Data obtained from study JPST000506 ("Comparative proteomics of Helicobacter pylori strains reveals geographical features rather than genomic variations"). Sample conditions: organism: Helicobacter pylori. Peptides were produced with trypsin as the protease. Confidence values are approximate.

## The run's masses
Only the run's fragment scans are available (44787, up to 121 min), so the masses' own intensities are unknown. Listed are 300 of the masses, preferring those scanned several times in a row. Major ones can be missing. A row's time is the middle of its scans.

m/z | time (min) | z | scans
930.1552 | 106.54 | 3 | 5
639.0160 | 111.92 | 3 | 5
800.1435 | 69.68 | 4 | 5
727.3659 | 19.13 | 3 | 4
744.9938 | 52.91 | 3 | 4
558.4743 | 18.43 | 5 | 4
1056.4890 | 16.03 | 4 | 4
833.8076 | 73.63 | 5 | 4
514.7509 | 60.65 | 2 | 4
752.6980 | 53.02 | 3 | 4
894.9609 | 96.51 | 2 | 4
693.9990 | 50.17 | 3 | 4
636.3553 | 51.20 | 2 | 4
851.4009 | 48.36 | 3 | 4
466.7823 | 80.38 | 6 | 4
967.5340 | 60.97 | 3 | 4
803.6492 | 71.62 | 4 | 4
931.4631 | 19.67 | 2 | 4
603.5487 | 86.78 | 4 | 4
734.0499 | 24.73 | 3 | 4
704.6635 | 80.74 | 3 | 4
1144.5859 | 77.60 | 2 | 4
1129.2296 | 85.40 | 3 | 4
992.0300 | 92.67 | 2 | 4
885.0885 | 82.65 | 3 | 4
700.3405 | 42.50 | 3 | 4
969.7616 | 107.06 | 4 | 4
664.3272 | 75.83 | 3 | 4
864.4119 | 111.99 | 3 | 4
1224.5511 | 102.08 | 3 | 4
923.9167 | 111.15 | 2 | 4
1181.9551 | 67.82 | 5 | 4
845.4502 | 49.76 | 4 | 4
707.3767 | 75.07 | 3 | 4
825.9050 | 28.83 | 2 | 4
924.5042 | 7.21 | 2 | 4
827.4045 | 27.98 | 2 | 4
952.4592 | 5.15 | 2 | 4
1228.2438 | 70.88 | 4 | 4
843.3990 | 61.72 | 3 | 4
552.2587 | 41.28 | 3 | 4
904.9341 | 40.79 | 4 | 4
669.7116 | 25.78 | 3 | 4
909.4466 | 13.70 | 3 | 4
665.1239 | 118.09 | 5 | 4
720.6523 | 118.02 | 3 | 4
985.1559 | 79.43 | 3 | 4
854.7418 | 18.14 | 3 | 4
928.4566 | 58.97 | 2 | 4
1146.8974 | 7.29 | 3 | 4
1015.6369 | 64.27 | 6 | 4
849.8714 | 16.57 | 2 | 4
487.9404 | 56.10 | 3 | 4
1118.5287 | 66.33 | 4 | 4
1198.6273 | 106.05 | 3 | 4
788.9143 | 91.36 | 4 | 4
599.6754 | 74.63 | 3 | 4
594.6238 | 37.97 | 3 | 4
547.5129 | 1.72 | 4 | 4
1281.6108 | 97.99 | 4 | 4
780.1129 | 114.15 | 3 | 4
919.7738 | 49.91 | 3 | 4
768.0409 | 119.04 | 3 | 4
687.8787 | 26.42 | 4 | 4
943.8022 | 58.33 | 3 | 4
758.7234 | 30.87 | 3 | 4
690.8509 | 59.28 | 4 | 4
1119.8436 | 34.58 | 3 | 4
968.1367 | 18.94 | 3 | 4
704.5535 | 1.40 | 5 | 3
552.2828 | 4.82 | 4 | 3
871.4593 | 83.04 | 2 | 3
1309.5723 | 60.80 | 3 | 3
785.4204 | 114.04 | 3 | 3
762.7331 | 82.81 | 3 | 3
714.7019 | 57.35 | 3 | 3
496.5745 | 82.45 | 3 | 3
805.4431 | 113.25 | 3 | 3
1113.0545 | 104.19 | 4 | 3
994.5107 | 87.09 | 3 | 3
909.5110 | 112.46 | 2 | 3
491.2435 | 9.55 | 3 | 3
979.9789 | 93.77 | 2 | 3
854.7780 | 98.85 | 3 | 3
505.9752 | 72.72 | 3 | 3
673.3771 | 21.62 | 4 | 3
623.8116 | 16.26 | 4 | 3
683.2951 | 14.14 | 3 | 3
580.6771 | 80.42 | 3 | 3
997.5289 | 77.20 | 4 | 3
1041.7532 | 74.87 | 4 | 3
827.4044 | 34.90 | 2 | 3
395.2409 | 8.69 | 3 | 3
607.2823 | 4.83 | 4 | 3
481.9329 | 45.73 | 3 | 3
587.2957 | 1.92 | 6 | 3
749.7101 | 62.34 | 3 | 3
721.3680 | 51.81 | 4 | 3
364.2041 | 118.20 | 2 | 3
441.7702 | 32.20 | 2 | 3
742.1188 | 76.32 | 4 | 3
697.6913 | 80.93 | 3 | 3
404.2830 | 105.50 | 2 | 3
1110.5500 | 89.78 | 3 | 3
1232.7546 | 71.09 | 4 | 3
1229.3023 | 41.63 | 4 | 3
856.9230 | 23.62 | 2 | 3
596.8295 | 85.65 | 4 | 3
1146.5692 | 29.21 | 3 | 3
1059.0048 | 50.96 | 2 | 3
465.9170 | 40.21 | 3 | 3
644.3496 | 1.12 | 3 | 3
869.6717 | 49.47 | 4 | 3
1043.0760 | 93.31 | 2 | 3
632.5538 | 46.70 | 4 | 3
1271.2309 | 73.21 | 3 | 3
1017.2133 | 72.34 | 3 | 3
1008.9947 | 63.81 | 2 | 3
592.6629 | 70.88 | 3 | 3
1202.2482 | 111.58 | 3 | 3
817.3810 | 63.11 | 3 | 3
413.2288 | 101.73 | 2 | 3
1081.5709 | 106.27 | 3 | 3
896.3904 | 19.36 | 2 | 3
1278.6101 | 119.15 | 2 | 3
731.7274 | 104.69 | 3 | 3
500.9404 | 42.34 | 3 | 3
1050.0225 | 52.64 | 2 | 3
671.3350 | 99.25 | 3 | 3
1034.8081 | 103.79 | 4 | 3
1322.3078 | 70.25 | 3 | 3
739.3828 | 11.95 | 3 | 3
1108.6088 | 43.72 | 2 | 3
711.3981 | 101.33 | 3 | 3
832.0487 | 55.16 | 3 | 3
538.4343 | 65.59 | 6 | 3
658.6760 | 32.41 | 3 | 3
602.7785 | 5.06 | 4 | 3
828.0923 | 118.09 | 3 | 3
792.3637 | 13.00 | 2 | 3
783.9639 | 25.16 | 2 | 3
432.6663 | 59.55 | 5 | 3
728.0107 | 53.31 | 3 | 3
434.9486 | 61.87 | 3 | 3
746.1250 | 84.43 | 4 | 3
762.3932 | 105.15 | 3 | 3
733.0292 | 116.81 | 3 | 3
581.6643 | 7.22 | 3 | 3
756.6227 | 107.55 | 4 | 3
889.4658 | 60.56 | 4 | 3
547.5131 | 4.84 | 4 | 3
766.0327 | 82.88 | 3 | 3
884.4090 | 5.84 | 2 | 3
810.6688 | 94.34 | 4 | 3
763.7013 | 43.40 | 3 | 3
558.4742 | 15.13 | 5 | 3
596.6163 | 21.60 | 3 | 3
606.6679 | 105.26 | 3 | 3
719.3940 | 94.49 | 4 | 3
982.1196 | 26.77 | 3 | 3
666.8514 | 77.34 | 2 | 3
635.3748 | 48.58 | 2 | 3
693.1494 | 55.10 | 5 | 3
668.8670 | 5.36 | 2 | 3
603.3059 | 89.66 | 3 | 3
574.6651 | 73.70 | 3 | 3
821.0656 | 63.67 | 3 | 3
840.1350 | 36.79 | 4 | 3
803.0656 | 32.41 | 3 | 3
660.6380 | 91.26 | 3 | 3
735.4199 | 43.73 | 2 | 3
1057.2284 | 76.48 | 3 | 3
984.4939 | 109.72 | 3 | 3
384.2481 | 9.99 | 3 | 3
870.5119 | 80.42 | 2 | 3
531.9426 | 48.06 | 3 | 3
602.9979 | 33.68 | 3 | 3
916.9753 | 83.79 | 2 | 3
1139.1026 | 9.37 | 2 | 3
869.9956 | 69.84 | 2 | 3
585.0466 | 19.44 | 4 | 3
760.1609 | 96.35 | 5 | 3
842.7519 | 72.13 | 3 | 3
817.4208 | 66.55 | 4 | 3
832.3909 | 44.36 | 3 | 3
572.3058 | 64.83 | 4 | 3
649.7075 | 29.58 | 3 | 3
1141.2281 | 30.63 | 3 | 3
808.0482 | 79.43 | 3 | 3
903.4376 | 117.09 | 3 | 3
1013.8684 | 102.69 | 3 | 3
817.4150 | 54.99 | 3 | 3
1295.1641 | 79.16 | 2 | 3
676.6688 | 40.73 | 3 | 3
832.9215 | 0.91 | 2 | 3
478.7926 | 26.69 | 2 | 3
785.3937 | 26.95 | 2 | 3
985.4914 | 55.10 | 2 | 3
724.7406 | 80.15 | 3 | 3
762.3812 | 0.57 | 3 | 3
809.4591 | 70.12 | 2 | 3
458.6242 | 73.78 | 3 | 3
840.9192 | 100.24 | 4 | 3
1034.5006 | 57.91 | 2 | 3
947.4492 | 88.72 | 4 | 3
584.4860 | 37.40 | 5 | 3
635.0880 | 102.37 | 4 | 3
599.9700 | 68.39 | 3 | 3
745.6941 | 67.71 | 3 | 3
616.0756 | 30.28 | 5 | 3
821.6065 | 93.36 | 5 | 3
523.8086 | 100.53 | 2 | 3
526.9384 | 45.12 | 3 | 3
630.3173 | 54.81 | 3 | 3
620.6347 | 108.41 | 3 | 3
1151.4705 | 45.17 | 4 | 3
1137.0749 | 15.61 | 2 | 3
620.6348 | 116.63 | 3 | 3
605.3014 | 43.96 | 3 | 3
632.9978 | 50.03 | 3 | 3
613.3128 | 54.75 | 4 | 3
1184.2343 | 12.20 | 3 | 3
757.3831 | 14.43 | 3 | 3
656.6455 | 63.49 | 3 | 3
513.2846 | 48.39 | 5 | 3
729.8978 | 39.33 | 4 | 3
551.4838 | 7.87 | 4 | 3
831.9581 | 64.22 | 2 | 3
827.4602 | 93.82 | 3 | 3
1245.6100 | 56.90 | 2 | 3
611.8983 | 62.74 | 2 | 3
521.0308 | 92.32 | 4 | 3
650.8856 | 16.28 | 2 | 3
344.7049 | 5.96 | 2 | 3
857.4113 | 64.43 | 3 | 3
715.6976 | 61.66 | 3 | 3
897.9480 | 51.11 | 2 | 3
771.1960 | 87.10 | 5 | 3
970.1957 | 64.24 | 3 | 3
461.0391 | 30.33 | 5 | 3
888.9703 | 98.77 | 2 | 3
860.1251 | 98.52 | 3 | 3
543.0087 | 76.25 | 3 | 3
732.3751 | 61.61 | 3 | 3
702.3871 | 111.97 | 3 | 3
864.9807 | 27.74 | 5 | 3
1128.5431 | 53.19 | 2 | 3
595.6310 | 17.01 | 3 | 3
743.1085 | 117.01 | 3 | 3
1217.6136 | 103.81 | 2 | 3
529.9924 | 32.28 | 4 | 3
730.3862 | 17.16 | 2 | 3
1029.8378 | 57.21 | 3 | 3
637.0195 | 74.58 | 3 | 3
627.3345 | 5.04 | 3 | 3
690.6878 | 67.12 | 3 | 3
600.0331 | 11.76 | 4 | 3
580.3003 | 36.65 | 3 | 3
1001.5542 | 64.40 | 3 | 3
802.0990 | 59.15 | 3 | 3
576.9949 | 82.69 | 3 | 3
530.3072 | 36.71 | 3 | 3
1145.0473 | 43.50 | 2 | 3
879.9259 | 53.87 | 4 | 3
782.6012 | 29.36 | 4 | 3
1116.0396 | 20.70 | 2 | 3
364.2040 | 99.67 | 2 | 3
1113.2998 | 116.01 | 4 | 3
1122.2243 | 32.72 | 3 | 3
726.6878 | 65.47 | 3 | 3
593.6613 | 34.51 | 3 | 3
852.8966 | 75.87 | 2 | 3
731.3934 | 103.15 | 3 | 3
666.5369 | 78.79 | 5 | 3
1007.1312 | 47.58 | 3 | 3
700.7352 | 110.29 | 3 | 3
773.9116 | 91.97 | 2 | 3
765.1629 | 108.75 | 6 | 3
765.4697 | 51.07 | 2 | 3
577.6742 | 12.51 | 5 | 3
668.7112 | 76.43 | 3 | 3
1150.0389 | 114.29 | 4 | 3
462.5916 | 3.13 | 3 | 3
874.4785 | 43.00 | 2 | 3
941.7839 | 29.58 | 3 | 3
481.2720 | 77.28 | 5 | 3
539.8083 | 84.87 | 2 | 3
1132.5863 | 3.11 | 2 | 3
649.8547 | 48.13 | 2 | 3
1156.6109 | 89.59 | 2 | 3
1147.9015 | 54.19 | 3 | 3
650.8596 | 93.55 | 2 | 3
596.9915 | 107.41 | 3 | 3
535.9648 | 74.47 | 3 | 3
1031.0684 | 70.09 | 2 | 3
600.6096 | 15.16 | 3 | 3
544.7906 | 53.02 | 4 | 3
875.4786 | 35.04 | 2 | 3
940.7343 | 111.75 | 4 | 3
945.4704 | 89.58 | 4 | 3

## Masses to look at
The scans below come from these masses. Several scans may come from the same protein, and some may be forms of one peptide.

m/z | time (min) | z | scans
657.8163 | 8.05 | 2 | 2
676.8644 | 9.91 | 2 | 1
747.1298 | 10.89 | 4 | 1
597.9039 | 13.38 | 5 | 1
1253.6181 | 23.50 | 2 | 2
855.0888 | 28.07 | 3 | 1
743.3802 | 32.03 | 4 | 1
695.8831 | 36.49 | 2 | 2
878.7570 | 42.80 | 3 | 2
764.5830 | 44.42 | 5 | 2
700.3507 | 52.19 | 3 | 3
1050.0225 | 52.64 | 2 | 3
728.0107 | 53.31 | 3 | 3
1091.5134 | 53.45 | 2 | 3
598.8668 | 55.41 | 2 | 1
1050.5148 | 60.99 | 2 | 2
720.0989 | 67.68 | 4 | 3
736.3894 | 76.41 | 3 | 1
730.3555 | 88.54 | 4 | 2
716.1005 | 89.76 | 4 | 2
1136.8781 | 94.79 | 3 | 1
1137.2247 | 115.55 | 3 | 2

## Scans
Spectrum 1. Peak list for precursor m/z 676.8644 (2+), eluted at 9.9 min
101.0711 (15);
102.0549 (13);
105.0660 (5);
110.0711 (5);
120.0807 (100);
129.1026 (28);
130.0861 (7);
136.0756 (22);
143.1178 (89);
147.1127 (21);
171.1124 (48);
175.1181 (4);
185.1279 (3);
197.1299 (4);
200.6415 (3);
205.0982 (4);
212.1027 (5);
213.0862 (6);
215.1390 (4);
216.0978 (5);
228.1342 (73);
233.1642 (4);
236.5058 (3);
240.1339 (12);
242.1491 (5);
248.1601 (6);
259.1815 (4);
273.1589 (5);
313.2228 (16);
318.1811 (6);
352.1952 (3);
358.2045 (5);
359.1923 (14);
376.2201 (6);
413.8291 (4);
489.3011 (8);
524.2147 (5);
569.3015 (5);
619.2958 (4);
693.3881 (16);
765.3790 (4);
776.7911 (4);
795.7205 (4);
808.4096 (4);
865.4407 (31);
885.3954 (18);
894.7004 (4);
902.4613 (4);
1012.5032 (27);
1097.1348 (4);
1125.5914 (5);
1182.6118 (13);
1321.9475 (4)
Explained peaks: 147.1127 y1 +K; 248.1601 y2 +T; 376.2201 y3 +Q; 489.3011 y4 +I; 693.3881 y6 +GF; 808.4096 y7 +D; 865.4407 y8 +G; 1012.5032 y9 +F; 1125.5914 y10 +L; 1182.6118 y11 +G; 171.1124 b2 +AV; 228.1342 b3 +G; 129.1026 y1-H2O; 130.0861 y1-NH3; 358.2045 y3-H2O; 359.1923 y3-NH3; 143.1178 a2; 205.0982 int. FG; 242.1491 int. IQ; 318.1811 int. GLF; 101.0711 Imm-Q; 120.0807 Imm-F
Sequences that fit:
* AVGLFGDGFIQTK | very high
From: Efflux transporter periplasmic adaptor subunit (B0X69_03405, A0A2A6T680)

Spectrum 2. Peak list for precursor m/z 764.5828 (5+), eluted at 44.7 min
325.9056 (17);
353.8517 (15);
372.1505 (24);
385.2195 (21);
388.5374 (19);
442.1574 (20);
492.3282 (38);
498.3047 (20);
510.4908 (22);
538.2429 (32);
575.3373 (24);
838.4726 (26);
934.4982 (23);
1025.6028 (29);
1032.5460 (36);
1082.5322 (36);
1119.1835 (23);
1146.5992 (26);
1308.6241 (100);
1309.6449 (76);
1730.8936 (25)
Explained peaks: 385.2195 y3 +THK; 498.3047 y4 +I; 1025.6028 y9; 838.4726 y15 2+; 492.3282 b4; 1032.5460 b9; 1146.5992 b10 +N; 442.1574 int. PNDD; 538.2429 int. PTAMH
Sequences that fit:
* KLIHPNDDVNMSQSSNDTFPTAMHIVSVLEITHK | low
From: a variant or close relative of Fumarate hydratase class II (fumC, Q9ZJQ9), if the peptide is right

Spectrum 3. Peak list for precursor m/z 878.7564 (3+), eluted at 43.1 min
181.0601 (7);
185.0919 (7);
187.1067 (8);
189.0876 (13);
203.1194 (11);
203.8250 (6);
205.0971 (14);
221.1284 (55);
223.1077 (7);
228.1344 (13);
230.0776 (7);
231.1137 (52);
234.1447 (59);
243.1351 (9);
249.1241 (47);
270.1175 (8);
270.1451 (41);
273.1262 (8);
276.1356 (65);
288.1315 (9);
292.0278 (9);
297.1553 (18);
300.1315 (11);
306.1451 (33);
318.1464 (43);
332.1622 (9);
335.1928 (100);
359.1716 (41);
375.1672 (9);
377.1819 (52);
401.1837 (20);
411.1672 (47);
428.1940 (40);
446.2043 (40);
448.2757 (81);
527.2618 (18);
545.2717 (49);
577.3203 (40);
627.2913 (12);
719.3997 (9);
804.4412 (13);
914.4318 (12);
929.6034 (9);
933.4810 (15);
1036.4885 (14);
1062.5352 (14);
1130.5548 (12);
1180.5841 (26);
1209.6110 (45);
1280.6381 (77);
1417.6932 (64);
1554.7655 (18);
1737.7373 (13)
Explained peaks: 234.1447 y2 +SK; 335.1928 y3 +T; 448.2757 y4 +L; 577.3203 y5 +E; 804.4412 y7 +NL; 933.4810 y8 +E; 1062.5352 y9 +E; 1209.6110 y10 +F; 1280.6381 y11 +A; 1417.6932 y12 +H; 1554.7655 y13 +H; 914.4318 y16 2+ +DAS; 1036.4885 y18 2+ +MI; 276.1356 b3 +AGF; 377.1819 b4 +T; 359.1716 b4-H2O; 446.2043 b5-H2O; 545.2717 b6-H2O; 187.1067 int. SV; 189.0876 int. TS; 205.0971 int. GF; 221.1284 int. FT-CO; 228.1344 int. NL; 231.1137 int. FT-H2O; 243.1351 int. LE; 249.1241 int. FT; 306.1451 int. GFT; 318.1464 int. SVM
Sequences that fit:
* AGFTSVMIDASHHAFEENLELTSK | very high
From: Fructose-bisphosphate aldolase (fba, P56109)

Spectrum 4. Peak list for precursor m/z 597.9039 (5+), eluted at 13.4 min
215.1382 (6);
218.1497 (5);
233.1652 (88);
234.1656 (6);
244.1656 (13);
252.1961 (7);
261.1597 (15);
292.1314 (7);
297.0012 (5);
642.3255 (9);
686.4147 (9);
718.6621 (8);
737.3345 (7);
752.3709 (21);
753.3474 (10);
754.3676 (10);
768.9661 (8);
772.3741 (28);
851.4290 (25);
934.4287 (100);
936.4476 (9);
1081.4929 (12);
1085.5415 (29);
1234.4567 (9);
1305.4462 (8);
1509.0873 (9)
Explained peaks: 218.1497 y2 +AK; 752.3709 y7; 851.4290 y8 +V; 1085.5415 y10 +PH
Sequences that fit:
* IDYYLHHSLM(ox)LVTALNPHVGYENAAK | low
From: Fumarate hydratase class II (fumC, Q9ZJQ9), if the peptide is right

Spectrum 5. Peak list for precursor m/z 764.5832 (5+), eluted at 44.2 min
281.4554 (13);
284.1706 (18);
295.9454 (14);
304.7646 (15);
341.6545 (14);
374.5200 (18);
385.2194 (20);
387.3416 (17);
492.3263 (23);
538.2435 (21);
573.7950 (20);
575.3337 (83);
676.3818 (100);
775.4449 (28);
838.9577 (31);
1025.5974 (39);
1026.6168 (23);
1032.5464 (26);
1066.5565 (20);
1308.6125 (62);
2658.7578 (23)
Explained peaks: 284.1706 y2 +HK; 385.2194 y3 +T; 1025.5974 y9; 492.3263 b4; 1032.5464 b9; 573.7950 b10 2+ +N; 538.2435 int. PTAMH
Sequences that fit:
* KLIHPNDDVNMSQSSNDTFPTAMHIVSVLEITHK | low
From: a variant or close relative of Fumarate hydratase class II (fumC, Q9ZJQ9), if the peptide is right

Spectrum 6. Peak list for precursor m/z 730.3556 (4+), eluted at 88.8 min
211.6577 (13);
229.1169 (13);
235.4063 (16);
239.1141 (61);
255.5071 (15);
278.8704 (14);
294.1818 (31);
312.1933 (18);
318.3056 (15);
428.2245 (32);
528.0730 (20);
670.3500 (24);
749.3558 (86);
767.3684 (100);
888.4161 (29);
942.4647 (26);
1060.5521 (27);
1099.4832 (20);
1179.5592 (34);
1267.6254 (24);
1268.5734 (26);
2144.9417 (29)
Explained peaks: 428.2245 y3 +H(cam)SK; 670.3500 y5 +LE; 888.4161 y7 +SM; 1179.5592 y10 +GYA; 239.1141 b2 +TH; 767.3684 b7; 749.3558 b7-H2O; 1060.5521 b10-H2O; 294.1818 int. TPL-H2O; 312.1933 int. TPL
Sequences that fit:
* THLQDATPLTLGQEFSGYASMLEH(cam)SK | very low
From: Fumarate hydratase class II (fumC, Q9ZJQ9), if the peptide is right

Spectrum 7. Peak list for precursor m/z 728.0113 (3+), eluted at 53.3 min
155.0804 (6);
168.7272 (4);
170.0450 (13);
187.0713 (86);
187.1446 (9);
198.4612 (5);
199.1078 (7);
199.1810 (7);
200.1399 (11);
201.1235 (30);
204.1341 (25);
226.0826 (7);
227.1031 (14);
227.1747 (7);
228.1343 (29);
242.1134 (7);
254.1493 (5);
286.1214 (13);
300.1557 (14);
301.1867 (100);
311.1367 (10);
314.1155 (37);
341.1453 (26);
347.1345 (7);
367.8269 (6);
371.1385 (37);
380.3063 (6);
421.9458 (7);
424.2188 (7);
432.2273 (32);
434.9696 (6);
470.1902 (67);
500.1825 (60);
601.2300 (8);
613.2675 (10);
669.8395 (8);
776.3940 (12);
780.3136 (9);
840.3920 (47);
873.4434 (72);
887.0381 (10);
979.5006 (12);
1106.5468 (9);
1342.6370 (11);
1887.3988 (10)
Explained peaks: 204.1341 y2 +GK; 301.1867 y3 +P; 432.2273 y4 +M; 776.3940 y8; 873.4434 y9 +P; 1342.6370 y13; 314.1155 b3 +C(pyrocam)GL; 371.1385 b4 +G; 500.1825 b5 +E; 613.2675 b6 +L; 840.3920 b8 +NI; 286.1214 a3; 155.0804 int. PG; 187.0713 int. GE; 199.1078 int. PE-CO; 200.1399 int. LN-CO; 201.1235 int. SI; 227.1031 int. PE; 228.1343 int. LN; 242.1134 int. PGS; 300.1557 int. LGE; 341.1453 int. PEN; 470.1902 int. PENE
Sequences that fit:
* C(pyrocam)GLGELNIPENEPGSSIMPGK | moderate
From: Fumarate hydratase class II (fumC, Q9ZJQ9), if the peptide is right

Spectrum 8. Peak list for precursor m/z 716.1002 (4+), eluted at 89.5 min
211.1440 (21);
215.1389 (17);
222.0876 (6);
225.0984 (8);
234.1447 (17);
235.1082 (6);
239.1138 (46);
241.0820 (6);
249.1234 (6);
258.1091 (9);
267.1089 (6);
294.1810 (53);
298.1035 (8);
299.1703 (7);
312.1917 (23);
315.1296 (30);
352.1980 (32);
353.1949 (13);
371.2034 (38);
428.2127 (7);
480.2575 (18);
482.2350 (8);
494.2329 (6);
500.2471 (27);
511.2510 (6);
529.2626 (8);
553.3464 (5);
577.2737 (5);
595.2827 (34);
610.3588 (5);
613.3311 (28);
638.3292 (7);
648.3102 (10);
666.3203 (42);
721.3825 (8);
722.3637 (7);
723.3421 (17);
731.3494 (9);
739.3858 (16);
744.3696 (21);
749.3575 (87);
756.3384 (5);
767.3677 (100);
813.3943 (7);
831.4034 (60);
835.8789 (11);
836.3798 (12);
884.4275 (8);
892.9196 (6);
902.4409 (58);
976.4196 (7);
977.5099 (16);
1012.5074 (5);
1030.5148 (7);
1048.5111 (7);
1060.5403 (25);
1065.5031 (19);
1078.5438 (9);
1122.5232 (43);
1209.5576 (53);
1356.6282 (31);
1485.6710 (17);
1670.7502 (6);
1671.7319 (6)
Explained peaks: 234.1447 y2 +SK; 371.2034 y3 +H; 500.2471 y4 +E; 613.3311 y5 +L; 744.3696 y6 +M; 831.4034 y7 +S; 902.4409 y8 +A; 1065.5031 y9 +Y; 1122.5232 y10 +G; 1209.5576 y11 +S; 1356.6282 y12 +F; 1485.6710 y13 +E; 1670.7502 y15 +GQ; 835.8789 y15 2+; 239.1138 b2 +TH; 352.1980 b3 +L; 480.2575 b4 +Q; 595.2827 b5 +D; 666.3203 b6 +A; 767.3677 b7 +T; 977.5099 b9 +PL; 1078.5438 b10 +T; 353.1949 y3-H2O; 482.2350 y4-H2O; 813.3943 y7-H2O; 884.4275 y8-H2O; 577.2737 b5-H2O; 648.3102 b6-H2O; 749.3575 b7-H2O; 1060.5403 b10-H2O; 638.3292 a6; 211.1440 int. PL; 215.1389 int. LT; 225.0984 int. HS; 235.1082 int. FS; 258.1091 int. QE; 267.1089 int. EH; 294.1810 int. TPL-H2O; 299.1703 int. LGQ; 312.1917 int. TPL; 315.1296 int. QDA; 428.2127 int. LQDA; 494.2329 int. HLQD; 610.3588 int. PLTLGQ; 836.3798 y15 2+ isotope
Sequences that fit:
* THLQDATPLTLGQEFSGYASMLEHSK | very high
From: Fumarate hydratase class II (fumC, Q9ZJQ9)

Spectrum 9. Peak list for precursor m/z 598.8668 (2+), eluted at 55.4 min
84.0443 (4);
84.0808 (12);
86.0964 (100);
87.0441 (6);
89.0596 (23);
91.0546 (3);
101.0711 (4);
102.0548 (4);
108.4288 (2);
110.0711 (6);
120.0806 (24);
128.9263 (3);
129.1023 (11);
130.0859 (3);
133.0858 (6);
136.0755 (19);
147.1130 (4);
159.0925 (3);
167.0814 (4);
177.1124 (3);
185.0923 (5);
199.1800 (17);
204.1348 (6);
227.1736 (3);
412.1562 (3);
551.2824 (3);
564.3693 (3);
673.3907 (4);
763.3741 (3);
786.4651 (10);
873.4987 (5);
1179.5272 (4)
Explained peaks: 147.1130 y1 +K; 673.3907 y5; 786.4651 y6 +L; 873.4987 y7 +S; 227.1736 b2 +LL; 129.1023 y1-H2O; 130.0859 y1-NH3; 199.1800 a2; 167.0814 int. PS-H2O; 185.0923 int. PS; 84.0808 Imm-K-NH3; 86.0964 Imm-L/I
Sequences that fit:
* LLPSLE(cam)NLLK | moderate
From: Fumarate hydratase class II (fumC, Q9ZJQ9), if the peptide is right

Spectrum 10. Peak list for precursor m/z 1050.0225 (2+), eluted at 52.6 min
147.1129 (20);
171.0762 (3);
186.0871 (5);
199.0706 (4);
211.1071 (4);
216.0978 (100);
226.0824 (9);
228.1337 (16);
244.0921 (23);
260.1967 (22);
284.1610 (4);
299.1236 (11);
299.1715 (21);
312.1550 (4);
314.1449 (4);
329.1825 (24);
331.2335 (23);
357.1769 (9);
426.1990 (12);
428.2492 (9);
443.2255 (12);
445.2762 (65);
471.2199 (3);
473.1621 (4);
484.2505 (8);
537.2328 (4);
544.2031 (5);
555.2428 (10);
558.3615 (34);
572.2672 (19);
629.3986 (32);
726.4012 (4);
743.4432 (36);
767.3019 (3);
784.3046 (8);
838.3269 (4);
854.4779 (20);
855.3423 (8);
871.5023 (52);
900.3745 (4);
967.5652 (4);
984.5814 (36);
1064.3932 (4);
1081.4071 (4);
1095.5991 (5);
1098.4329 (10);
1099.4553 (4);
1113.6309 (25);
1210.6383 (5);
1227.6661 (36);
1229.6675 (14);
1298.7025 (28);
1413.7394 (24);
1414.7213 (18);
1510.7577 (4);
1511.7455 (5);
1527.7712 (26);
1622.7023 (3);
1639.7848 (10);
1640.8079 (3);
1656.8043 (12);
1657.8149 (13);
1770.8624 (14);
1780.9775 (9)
Explained peaks: 147.1129 y1 +K; 260.1967 y2 +L; 331.2335 y3 +A; 445.2762 y4 +N; 558.3615 y5 +I; 629.3986 y6 +A; 743.4432 y7 +N; 871.5023 y8 +Q; 984.5814 y9 +I; 1113.6309 y10 +E; 1227.6661 y11 +N; 1298.7025 y12 +A; 1413.7394 y13 +D; 1527.7712 y14 +N; 1656.8043 y15 +E; 1770.8624 y16 +N; 216.0978 b2 +TN; 329.1825 b3 +L; 443.2255 b4 +N; 572.2672 b5 +E; 428.2492 y4-NH3; 854.4779 y8-NH3; 967.5652 y9-NH3; 1210.6383 y11-NH3; 1510.7577 y14-NH3; 1639.7848 y15-NH3; 199.0706 b2-NH3; 312.1550 b3-NH3; 426.1990 b4-NH3; 555.2428 b5-NH3; 784.3046 b7-NH3; 855.3423 b8-NH3; 1098.4329 b10-NH3; 186.0871 int. AN; 226.0824 int. NE-H2O; 228.1337 int. NL; 244.0921 int. NE; 299.1715 int. NAI; 314.1449 int. QNA; 357.1769 int. LNE; 471.2199 int. NLNE; 473.1621 int. NEND; 1657.8149 y15 isotope
Sequences that fit:
* TNLNENDANEIQNAINALK | very high
From: Chaperone protein DnaK (dnaK, P55994)

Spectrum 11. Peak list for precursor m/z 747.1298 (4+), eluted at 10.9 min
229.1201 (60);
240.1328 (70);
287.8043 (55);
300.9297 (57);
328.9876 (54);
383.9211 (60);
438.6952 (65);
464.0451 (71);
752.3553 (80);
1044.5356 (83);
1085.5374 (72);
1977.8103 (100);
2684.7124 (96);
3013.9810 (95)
Explained peaks: 752.3553 y7; 1085.5374 y10 +PHV; 229.1201 b2 +ID
Sequences that fit:
* IDYYLHHSLM(ox)LVTALNPHVGYENAAK | low
From: Fumarate hydratase class II (fumC, Q9ZJQ9), if the peptide is right

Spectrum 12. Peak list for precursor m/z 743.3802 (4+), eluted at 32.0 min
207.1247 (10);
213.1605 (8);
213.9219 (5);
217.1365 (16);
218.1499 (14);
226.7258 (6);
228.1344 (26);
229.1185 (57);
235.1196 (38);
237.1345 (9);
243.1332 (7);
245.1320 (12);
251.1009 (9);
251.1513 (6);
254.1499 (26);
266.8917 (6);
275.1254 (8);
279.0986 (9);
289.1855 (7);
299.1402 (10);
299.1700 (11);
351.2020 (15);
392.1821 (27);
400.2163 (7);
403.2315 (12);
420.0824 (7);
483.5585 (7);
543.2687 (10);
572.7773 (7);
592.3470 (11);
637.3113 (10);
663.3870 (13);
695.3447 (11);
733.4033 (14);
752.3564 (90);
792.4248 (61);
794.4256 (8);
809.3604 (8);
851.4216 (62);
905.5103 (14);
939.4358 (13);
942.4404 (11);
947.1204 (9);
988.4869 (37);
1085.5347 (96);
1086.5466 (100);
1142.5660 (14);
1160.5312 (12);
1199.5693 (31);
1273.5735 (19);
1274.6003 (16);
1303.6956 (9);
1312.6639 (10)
Explained peaks: 218.1499 y2 +AK; 289.1855 y3 +A; 403.2315 y4 +N; 695.3447 y6 +YE; 752.3564 y7 +G; 851.4216 y8 +V; 988.4869 y9 +H; 1085.5347 y10 +P; 543.2687 y10 2+; 1199.5693 y11 +N; 1312.6639 y12 +L; 792.4248 y15 2+ +VTA; 229.1185 b2 +ID; 392.1821 b3 +Y; 942.4404 b7; 1142.5660 b9 +SL; 637.3113 b10 2+ +M; 207.1247 int. PH-CO; 213.1605 int. LV; 217.1365 int. LM-CO; 228.1344 int. LN; 235.1196 int. PH; 237.1345 int. HV; 245.1320 int. LM; 251.1009 int. DY-CO; 251.1513 int. LH; 275.1254 int. HH; 279.0986 int. DY; 299.1700 int. ALN; 400.2163 int. TALN; 1086.5466 y10 isotope
Sequences that fit:
* IDYYLHHSLMLVTALNPHVGYENAAK via the M+1 peak | very high
From: Fumarate hydratase class II (fumC, Q9ZJQ9)

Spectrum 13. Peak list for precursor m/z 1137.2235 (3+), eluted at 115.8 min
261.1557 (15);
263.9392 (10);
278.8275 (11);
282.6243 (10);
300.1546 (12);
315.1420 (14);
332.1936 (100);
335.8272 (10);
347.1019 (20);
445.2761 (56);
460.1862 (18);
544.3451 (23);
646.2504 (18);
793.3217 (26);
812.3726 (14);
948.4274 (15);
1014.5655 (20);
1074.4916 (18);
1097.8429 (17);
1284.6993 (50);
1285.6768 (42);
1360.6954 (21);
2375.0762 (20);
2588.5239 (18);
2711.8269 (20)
Explained peaks: 261.1557 y2 +NK; 332.1936 y3 +A; 445.2761 y4 +I; 544.3451 y5 +V; 1014.5655 y9; 300.1546 b3 +GEL; 460.1862 b4 +C(cam); 646.2504 b6 +GE; 793.3217 b7 +F; 1074.4916 b10 +PLA; 347.1019 int. C(cam)GE
Sequences that fit:
* GELC(cam)GEFPLAIWQTGSGTQTNM(ox)NLNEVIANK via the M+1 peak | moderate
* GELC(cam)GEFPLAIW(ox)QTGSGTQTNMNLNEVIANK via the M+1 peak | very low
These differ only in where the modification sits.
From: Fumarate hydratase class II (fumC, Q9ZJQ9)

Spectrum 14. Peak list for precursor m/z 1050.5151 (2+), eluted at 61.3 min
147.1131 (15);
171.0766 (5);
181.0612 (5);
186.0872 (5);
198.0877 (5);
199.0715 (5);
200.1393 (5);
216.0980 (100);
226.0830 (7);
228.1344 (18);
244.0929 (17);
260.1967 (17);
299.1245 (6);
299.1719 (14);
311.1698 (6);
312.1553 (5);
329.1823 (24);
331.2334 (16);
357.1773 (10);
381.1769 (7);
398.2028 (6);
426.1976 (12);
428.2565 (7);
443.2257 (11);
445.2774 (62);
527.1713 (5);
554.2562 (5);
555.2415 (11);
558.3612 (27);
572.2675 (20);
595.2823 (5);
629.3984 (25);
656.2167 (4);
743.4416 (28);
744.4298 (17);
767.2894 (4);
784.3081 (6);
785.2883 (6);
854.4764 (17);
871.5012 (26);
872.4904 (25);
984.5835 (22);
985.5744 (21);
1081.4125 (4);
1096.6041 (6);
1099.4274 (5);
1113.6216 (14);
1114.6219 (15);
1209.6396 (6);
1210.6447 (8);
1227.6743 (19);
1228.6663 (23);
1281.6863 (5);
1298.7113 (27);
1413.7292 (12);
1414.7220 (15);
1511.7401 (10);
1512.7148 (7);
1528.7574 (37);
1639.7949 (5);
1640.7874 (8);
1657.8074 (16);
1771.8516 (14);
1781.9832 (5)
Relative to scan 10, this peptide measures about 0.99 Da heavier. Recurring here: that scan's y6, y7, y8, y9, y10, y11, y12 and y13. Shifted by that mass: scan 10's y14 to 1528.7574, y15 to 1657.8074, y16 to 1771.8516.
Explained peaks: 147.1131 y1 +K; 260.1967 y2 +L; 331.2334 y3 +A; 445.2774 y4 +N; 558.3612 y5 +I; 629.3984 y6 +A; 743.4416 y7 +N; 871.5012 y8 +Q; 984.5835 y9 +I; 1113.6216 y10 +E; 1227.6743 y11 +N; 1298.7113 y12 +A; 1413.7292 y13 +D; 1528.7574 y14 +N(deam); 1657.8074 y15 +E; 1771.8516 y16 +N; 216.0980 b2 +TN; 329.1823 b3 +L; 443.2257 b4 +N; 572.2675 b5 +E; 854.4764 y8-NH3; 1096.6041 y10-NH3; 1210.6447 y11-NH3; 1281.6863 y12-NH3; 1511.7401 y14-NH3; 1639.7949 y15-H2O; 1640.7874 y15-NH3; 198.0877 b2-H2O; 199.0715 b2-NH3; 311.1698 b3-H2O; 312.1553 b3-NH3; 426.1976 b4-NH3; 554.2562 b5-H2O; 555.2415 b5-NH3; 784.3081 b7-H2O; 785.2883 b7-NH3; 1099.4274 b10-NH3; 186.0872 int. AN; 200.1393 int. NL-CO; 226.0830 int. NE-H2O; 228.1344 int. NL; 244.0929 int. NE; 299.1719 int. NAI; 357.1773 int. LNE; 1114.6219 y10 isotope; 1414.7220 y13 isotope
Sequences that fit:
* TNLNEN(deam)DANEIQNAINALK | high
From: Chaperone protein DnaK (dnaK, P55994)

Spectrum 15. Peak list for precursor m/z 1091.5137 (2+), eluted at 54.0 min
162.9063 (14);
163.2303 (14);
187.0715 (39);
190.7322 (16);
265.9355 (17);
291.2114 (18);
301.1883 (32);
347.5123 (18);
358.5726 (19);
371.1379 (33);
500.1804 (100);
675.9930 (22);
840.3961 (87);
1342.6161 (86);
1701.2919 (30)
Explained peaks: 301.1883 y3 +PGK; 1342.6161 y13; 371.1379 b4; 500.1804 b5 +E; 840.3961 b8 +LNI; 187.0715 int. GE
Sequences that fit:
* C(pyrocam)GLGELNIPENEPGSSIMPGK | very low
From: Fumarate hydratase class II (fumC, Q9ZJQ9), if the peptide is right

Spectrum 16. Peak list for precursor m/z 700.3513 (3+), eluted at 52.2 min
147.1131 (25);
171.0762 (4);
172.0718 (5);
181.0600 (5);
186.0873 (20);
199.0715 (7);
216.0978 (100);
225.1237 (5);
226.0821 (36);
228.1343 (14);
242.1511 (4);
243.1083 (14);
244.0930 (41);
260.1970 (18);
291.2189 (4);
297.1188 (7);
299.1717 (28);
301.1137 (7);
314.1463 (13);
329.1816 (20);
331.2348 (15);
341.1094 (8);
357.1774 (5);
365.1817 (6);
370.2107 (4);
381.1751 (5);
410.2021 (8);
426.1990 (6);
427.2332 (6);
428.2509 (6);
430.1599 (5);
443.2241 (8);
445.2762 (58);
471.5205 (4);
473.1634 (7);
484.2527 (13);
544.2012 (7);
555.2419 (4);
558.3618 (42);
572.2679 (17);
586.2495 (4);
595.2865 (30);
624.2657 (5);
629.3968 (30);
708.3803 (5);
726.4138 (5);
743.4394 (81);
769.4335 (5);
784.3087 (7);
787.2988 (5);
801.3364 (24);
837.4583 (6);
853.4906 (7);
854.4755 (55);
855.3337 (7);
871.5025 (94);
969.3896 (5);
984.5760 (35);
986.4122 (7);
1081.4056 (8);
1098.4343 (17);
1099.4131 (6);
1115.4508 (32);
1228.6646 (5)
Same neutral mass as scan 10, at another charge and at about the same time. Shared peaks include that scan's y2, y3, y4, y5, y6, y7, y8 and y9.
Explained peaks: 147.1131 y1 +K; 260.1970 y2 +L; 331.2348 y3 +A; 445.2762 y4 +N; 558.3618 y5 +I; 629.3968 y6 +A; 743.4394 y7 +N; 871.5025 y8 +Q; 984.5760 y9 +I; 216.0978 b2 +TN; 329.1816 b3 +L; 443.2241 b4 +N; 572.2679 b5 +E; 801.3364 b7 +ND; 986.4122 b9 +AN; 1115.4508 b10 +E; 428.2509 y4-NH3; 726.4138 y7-NH3; 854.4755 y8-NH3; 199.0715 b2-NH3; 426.1990 b4-NH3; 555.2419 b5-NH3; 784.3087 b7-NH3; 969.3896 b9-NH3; 1098.4343 b10-NH3; 186.0873 int. AN; 226.0821 int. NE-H2O; 228.1343 int. NL; 242.1511 int. IQ; 243.1083 int. QN; 244.0930 int. NE; 299.1717 int. NAI; 301.1137 int. NDA; 314.1463 int. QNA; 357.1774 int. LNE; 370.2107 int. AINA; 430.1599 int. ENDA; 473.1634 int. NEND
Sequences that fit:
* TNLNENDANEIQNAINALK | very high
From: Chaperone protein DnaK (dnaK, P55994)

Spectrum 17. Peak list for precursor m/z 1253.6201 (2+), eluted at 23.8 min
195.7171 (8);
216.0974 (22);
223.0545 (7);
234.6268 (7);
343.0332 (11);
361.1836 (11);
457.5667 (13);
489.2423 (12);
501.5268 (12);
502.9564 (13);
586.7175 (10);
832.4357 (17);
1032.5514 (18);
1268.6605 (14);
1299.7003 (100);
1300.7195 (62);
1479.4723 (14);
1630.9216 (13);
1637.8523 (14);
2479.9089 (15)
Explained peaks: 361.1836 y3 +GER; 489.2423 y4 +Q; 832.4357 y7 +MVL; 1032.5514 y9 +SI; 1299.7003 y12 +PAV; 216.0974 b2 +SQ
Sequences that fit:
* SQVFSTAEDNQPAVSIMVLQGER | high
From: Chaperone protein DnaK (dnaK, P55994)

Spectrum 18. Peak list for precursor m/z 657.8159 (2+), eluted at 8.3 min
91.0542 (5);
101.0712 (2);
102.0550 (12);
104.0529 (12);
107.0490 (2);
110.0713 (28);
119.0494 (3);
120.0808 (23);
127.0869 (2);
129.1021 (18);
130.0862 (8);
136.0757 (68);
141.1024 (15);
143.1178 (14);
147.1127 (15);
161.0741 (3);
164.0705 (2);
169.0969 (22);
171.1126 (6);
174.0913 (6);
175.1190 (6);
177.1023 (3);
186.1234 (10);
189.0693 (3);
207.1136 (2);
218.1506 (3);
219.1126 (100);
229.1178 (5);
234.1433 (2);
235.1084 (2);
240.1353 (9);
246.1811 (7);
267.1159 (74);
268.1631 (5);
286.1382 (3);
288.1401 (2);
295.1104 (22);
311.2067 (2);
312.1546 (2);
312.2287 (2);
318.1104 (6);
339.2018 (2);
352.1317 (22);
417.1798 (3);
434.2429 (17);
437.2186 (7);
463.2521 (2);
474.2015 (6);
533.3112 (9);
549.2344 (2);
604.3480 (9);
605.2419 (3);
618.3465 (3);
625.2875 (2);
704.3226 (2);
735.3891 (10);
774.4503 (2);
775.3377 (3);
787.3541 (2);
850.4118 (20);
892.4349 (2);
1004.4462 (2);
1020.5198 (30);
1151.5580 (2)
Explained peaks: 147.1127 y1 +K; 246.1811 y2 +V; 434.2429 y4 +GM; 533.3112 y5 +V; 604.3480 y6 +A; 735.3891 y7 +M; 850.4118 y8 +D; 1020.5198 y10 +GI; 1151.5580 y11 +M; 295.1104 b2 +YM; 352.1317 b3 +G; 129.1021 y1-H2O; 130.0862 y1-NH3; 267.1159 a2; 143.1178 int. GI-CO; 161.0741 int. MG-CO; 171.1126 int. GI; 189.0693 int. MG; 229.1178 int. ID; 286.1382 int. GID; 318.1104 int. DMA; 417.1798 int. MGID; 104.0529 Imm-M; 136.0757 Imm-Y
Sequences that fit:
* YMGIDMAVGMVK | very high
From: Fructose-bisphosphate aldolase (fba, P56109)

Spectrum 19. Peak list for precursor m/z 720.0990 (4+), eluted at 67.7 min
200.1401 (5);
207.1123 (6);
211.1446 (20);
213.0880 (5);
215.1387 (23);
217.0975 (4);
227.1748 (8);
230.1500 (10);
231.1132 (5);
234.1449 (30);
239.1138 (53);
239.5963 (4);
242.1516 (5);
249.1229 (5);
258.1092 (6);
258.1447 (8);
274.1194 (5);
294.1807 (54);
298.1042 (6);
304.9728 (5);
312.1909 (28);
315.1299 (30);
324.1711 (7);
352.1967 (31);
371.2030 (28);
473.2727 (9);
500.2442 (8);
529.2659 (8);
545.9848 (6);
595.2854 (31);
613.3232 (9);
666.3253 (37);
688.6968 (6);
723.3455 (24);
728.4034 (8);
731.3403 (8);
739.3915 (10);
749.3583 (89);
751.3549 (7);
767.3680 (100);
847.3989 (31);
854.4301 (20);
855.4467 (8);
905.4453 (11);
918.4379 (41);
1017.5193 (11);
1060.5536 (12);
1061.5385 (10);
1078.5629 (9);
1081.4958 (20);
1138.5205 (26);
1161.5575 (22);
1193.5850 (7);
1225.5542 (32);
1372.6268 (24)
Relative to scan 8, the neutral mass is about 16.00 Da heavier. Shared peaks include that scan's b5, b6, b7, b10, y2, y3, y4 and y5. Moved by the same mass: scan 8's y7 to 847.3989, y8 to 918.4379, y9 to 1081.4958, y10 to 1138.5205, y11 to 1225.5542.
Explained peaks: 234.1449 y2 +SK; 371.2030 y3 +H; 500.2442 y4 +E; 613.3232 y5 +L; 847.3989 y7 +SM(ox); 918.4379 y8 +A; 1081.4958 y9 +Y; 1138.5205 y10 +G; 1225.5542 y11 +S; 1372.6268 y12 +F; 239.1138 b2 +TH; 352.1967 b3 +L; 595.2854 b5 +QD; 666.3253 b6 +A; 767.3680 b7 +T; 1078.5629 b10 +PLT; 1161.5575 y11-CH4SO; 749.3583 b7-H2O; 1060.5536 b10-H2O; 1061.5385 b10-NH3; 211.1446 int. PL; 215.1387 int. LT; 242.1516 int. LQ; 258.1092 int. QE; 294.1807 int. TPL-H2O; 312.1909 int. TPL; 315.1299 int. QDA
Sequences that fit:
* THLQDATPLTLGQEFSGYASM(ox)LEHSK | very high
From: Fumarate hydratase class II (fumC, Q9ZJQ9)

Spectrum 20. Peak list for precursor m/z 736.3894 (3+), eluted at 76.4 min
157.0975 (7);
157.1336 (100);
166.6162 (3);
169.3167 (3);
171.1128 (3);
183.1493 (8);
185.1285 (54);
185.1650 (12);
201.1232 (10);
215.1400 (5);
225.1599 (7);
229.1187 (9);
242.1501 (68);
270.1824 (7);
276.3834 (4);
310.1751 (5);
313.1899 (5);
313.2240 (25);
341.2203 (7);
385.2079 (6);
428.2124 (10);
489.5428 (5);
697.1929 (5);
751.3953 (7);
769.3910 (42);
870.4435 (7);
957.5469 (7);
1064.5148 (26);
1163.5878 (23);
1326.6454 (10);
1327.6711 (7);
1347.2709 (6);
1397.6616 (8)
Explained peaks: 310.1751 y2 +YK; 769.3910 y6; 870.4435 y7 +T; 1064.5148 y9 +GH; 1163.5878 y10 +V; 1326.6454 y11 +Y; 1397.6616 y12 +A; 185.1285 b2 +AL; 242.1501 b3 +G; 341.2203 b4 +V; 157.1336 a2; 313.2240 a4; 157.0975 int. GV; 171.1128 int. LG; 201.1232 int. LD-CO; 229.1187 int. LD; 270.1824 int. LGV; 313.1899 int. IQA; 385.2079 int. GVLD; 428.2124 int. DIQA
Sequences that fit:
* ALGVLDIQAYVGHTPFNTYK | very high
From: a variant or close relative of NAD kinase (ppnK, A0A238GWK8)

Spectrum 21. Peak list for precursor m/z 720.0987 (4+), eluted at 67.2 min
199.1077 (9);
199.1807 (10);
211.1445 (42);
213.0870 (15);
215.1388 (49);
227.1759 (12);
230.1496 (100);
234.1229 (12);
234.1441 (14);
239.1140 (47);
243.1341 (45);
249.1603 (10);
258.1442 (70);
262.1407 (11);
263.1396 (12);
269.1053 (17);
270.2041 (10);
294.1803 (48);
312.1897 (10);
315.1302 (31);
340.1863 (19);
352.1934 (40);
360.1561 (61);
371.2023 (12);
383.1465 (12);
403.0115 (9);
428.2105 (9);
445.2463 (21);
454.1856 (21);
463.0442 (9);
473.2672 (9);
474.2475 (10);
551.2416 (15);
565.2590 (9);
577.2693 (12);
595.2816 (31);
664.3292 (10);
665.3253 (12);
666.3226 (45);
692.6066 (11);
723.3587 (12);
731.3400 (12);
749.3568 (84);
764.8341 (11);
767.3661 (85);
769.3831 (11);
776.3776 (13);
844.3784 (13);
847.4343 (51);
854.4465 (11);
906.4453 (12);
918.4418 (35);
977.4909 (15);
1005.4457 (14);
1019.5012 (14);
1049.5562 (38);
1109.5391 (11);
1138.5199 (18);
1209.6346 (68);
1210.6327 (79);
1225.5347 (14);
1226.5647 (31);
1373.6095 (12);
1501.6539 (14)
Same precursor as scan 19. Shared peaks include that scan's b5, b6, b7, y2, y3, y8, y10 and y11.
Explained peaks: 234.1441 y2 +SK; 371.2023 y3 +H; 918.4418 y8; 1138.5199 y10 +GY; 1225.5347 y11 +S; 1501.6539 y13 +EF; 239.1140 b2 +TH; 352.1934 b3 +L; 595.2816 b5 +QD; 666.3226 b6 +A; 767.3661 b7 +T; 977.4909 b9 +PL; 577.2693 b5-H2O; 749.3568 b7-H2O; 294.1803 int. TPL-H2O; 312.1897 int. TPL; 315.1302 int. QDA; 428.2105 int. LQDA
Sequences that fit:
* THLQDATPLTLGQEFSGYASM(ox)LEHSK | high
From: Fumarate hydratase class II (fumC, Q9ZJQ9)

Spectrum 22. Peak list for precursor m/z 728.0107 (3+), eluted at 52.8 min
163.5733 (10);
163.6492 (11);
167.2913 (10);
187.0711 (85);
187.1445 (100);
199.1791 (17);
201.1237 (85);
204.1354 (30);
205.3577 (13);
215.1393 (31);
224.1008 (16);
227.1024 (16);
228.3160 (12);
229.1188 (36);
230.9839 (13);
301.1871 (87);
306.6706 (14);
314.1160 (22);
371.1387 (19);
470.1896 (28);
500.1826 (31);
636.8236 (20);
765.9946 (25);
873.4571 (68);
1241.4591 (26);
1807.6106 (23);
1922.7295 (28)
Explained peaks: 204.1354 y2 +GK; 301.1871 y3 +P; 873.4571 y9; 314.1160 b3 +C(pyrocam)GL; 371.1387 b4 +G; 500.1826 b5 +E; 470.1896 int. PENE
Sequences that fit:
* C(pyrocam)GLGELNIPENEPGSSIMPGK | low
From: Fumarate hydratase class II (fumC, Q9ZJQ9), if the peptide is right

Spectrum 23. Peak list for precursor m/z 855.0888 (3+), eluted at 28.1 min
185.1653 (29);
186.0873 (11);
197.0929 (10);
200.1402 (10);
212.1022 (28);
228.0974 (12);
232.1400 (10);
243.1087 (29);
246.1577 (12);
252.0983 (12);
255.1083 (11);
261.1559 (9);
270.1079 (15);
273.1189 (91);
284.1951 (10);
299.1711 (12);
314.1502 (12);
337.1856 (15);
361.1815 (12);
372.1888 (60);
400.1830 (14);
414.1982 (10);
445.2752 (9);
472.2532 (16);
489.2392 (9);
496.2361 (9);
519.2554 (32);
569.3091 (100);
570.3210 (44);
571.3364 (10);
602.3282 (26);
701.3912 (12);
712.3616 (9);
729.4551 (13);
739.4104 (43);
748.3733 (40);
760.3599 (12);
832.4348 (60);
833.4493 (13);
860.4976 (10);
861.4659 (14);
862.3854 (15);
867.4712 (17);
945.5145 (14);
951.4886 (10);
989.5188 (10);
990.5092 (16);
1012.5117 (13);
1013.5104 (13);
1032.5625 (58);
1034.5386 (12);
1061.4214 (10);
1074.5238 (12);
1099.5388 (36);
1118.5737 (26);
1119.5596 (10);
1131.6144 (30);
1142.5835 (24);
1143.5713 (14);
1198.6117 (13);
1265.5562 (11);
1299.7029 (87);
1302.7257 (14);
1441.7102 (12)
Against scan 17, this peptide measures about 57.02 Da heavier. Recurring here: that scan's y3, y4, y7 and y12. Moved by the same mass: that scan's b2 to 273.1189.
Explained peaks: 361.1815 y3 +GER; 489.2392 y4 +Q; 602.3282 y5 +L; 701.3912 y6 +V; 832.4348 y7 +M; 945.5145 y8 +I; 1131.6144 y10 +VS; 1299.7029 y12 +PA; 273.1189 b2 +(cam)-SQ; 372.1888 b3 +V; 519.2554 b4 +F; 255.1083 b2-H2O; 760.3599 b7-H2O; 299.1711 int. LQG
Sequences that fit:
* (cam)-SQVFSTAEDNQPAVSIMVLQGER | moderate
From: Chaperone protein DnaK (dnaK, P55994), if the peptide is right

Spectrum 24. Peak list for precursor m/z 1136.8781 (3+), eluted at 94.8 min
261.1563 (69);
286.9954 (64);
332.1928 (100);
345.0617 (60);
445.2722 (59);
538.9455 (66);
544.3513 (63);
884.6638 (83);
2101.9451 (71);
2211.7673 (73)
Explained peaks: 261.1563 y2 +NK; 332.1928 y3 +A; 445.2722 y4 +I; 544.3513 y5 +V
Sequences that fit:
* GELC(cam)GEFPLAIWQTGSGTQTNM(ox)NLNEVIANK | low
From: Fumarate hydratase class II (fumC, Q9ZJQ9), if the peptide is right

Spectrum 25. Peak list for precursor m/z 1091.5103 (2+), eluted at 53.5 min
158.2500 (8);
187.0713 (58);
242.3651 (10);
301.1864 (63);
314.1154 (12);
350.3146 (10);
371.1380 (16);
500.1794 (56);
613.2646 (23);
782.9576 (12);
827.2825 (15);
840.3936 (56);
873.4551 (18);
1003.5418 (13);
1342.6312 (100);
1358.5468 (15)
Explained peaks: 301.1864 y3 +PGK; 873.4551 y9; 1342.6312 y13; 314.1154 b3 +C(pyrocam)GL; 371.1380 b4 +G; 500.1794 b5 +E; 613.2646 b6 +L; 840.3936 b8 +NI; 187.0713 int. GE
Sequences that fit:
* C(pyrocam)GLGELNIPENEPGSSIMPGK | low
From: Fumarate hydratase class II (fumC, Q9ZJQ9), if the peptide is right

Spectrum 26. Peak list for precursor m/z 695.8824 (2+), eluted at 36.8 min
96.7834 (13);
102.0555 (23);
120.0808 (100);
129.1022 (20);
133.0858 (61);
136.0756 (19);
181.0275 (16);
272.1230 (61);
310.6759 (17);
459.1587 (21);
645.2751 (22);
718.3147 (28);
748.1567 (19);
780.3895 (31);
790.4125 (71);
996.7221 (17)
Explained peaks: 780.3895 y6; 272.1230 b3 +GDV; 129.1022 y1-H2O; 136.0756 Imm-Y
Sequences that fit:
* GDVLLLLYNQDK | low
From: Efflux transporter periplasmic adaptor subunit (B0X69_03405, A0A2A6T680), if the peptide is right

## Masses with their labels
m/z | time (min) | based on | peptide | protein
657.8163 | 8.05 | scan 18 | YMGIDMAVGMVK | fba
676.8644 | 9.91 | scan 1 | AVGLFGDGFIQTK | Efflux transporter periplasmic adaptor subunit (A0A2A6T680)
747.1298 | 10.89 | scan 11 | IDYYLHHSLM(ox)LVTALNPHVGYENAAK (uncertain) | fumC, if the peptide is right
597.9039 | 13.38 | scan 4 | IDYYLHHSLM(ox)LVTALNPHVGYENAAK (uncertain) | fumC, if the peptide is right
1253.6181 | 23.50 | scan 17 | SQVFSTAEDNQPAVSIMVLQGER | dnaK
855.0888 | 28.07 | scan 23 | (cam)-SQVFSTAEDNQPAVSIMVLQGER (uncertain) | dnaK, if the peptide is right
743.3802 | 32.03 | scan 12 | IDYYLHHSLMLVTALNPHVGYENAAK via the M+1 peak | fumC
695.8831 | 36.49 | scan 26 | GDVLLLLYNQDK (uncertain) | Efflux transporter periplasmic adaptor subunit (A0A2A6T680), if the peptide is right
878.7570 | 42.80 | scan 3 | AGFTSVMIDASHHAFEENLELTSK | fba
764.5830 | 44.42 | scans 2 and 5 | KLIHPNDDVNMSQSSNDTFPTAMHIVSVLEITHK (uncertain) | a variant or close relative of fumC, if the peptide is right
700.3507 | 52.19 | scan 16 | TNLNENDANEIQNAINALK | dnaK
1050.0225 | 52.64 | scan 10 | TNLNENDANEIQNAINALK | dnaK
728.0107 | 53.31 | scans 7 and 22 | C(pyrocam)GLGELNIPENEPGSSIMPGK (uncertain) | fumC, if the peptide is right
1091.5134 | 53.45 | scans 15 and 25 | C(pyrocam)GLGELNIPENEPGSSIMPGK (only a guess) | fumC, if the peptide is right
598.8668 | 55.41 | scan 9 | LLPSLE(cam)NLLK (uncertain) | fumC, if the peptide is right
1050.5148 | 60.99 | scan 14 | TNLNEN(deam)DANEIQNAINALK | dnaK
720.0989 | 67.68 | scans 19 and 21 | THLQDATPLTLGQEFSGYASM(ox)LEHSK | fumC
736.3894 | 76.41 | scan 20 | ALGVLDIQAYVGHTPFNTYK | a variant or close relative of ppnK
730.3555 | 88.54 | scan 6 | THLQDATPLTLGQEFSGYASMLEH(cam)SK (only a guess) | fumC, if the peptide is right
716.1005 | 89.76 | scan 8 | THLQDATPLTLGQEFSGYASMLEHSK | fumC
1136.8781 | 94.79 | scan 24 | GELC(cam)GEFPLAIWQTGSGTQTNM(ox)NLNEVIANK (uncertain) | fumC, if the peptide is right
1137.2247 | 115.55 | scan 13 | GELC(cam)GEFPLAIWQTGSGTQTNM(ox)NLNEVIANK via the M+1 peak (site uncertain) | fumC

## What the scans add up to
- Scans 3 and 18: 2 peptides of Fructose-bisphosphate aldolase (fba, P56109). These scans cover residues 55-66 and 96-119 of its 307 residues.
- Scans 8, 12, 13, 19 and 21: 3 peptides of Fumarate hydratase class II (fumC, Q9ZJQ9). These scans cover residues 82-112, 186-211 and 397-422 of its 463 residues. Scans 2, 4, 5, 6, 7, 9, 11, 15, 22, 24 and 25 may belong here too.
- Scans 10, 14, 16 and 17: 2 peptides of Chaperone protein DnaK (dnaK, P55994). These scans cover residues 417-439 and 549-567 of its 620 residues. Scan 23 may belong here too.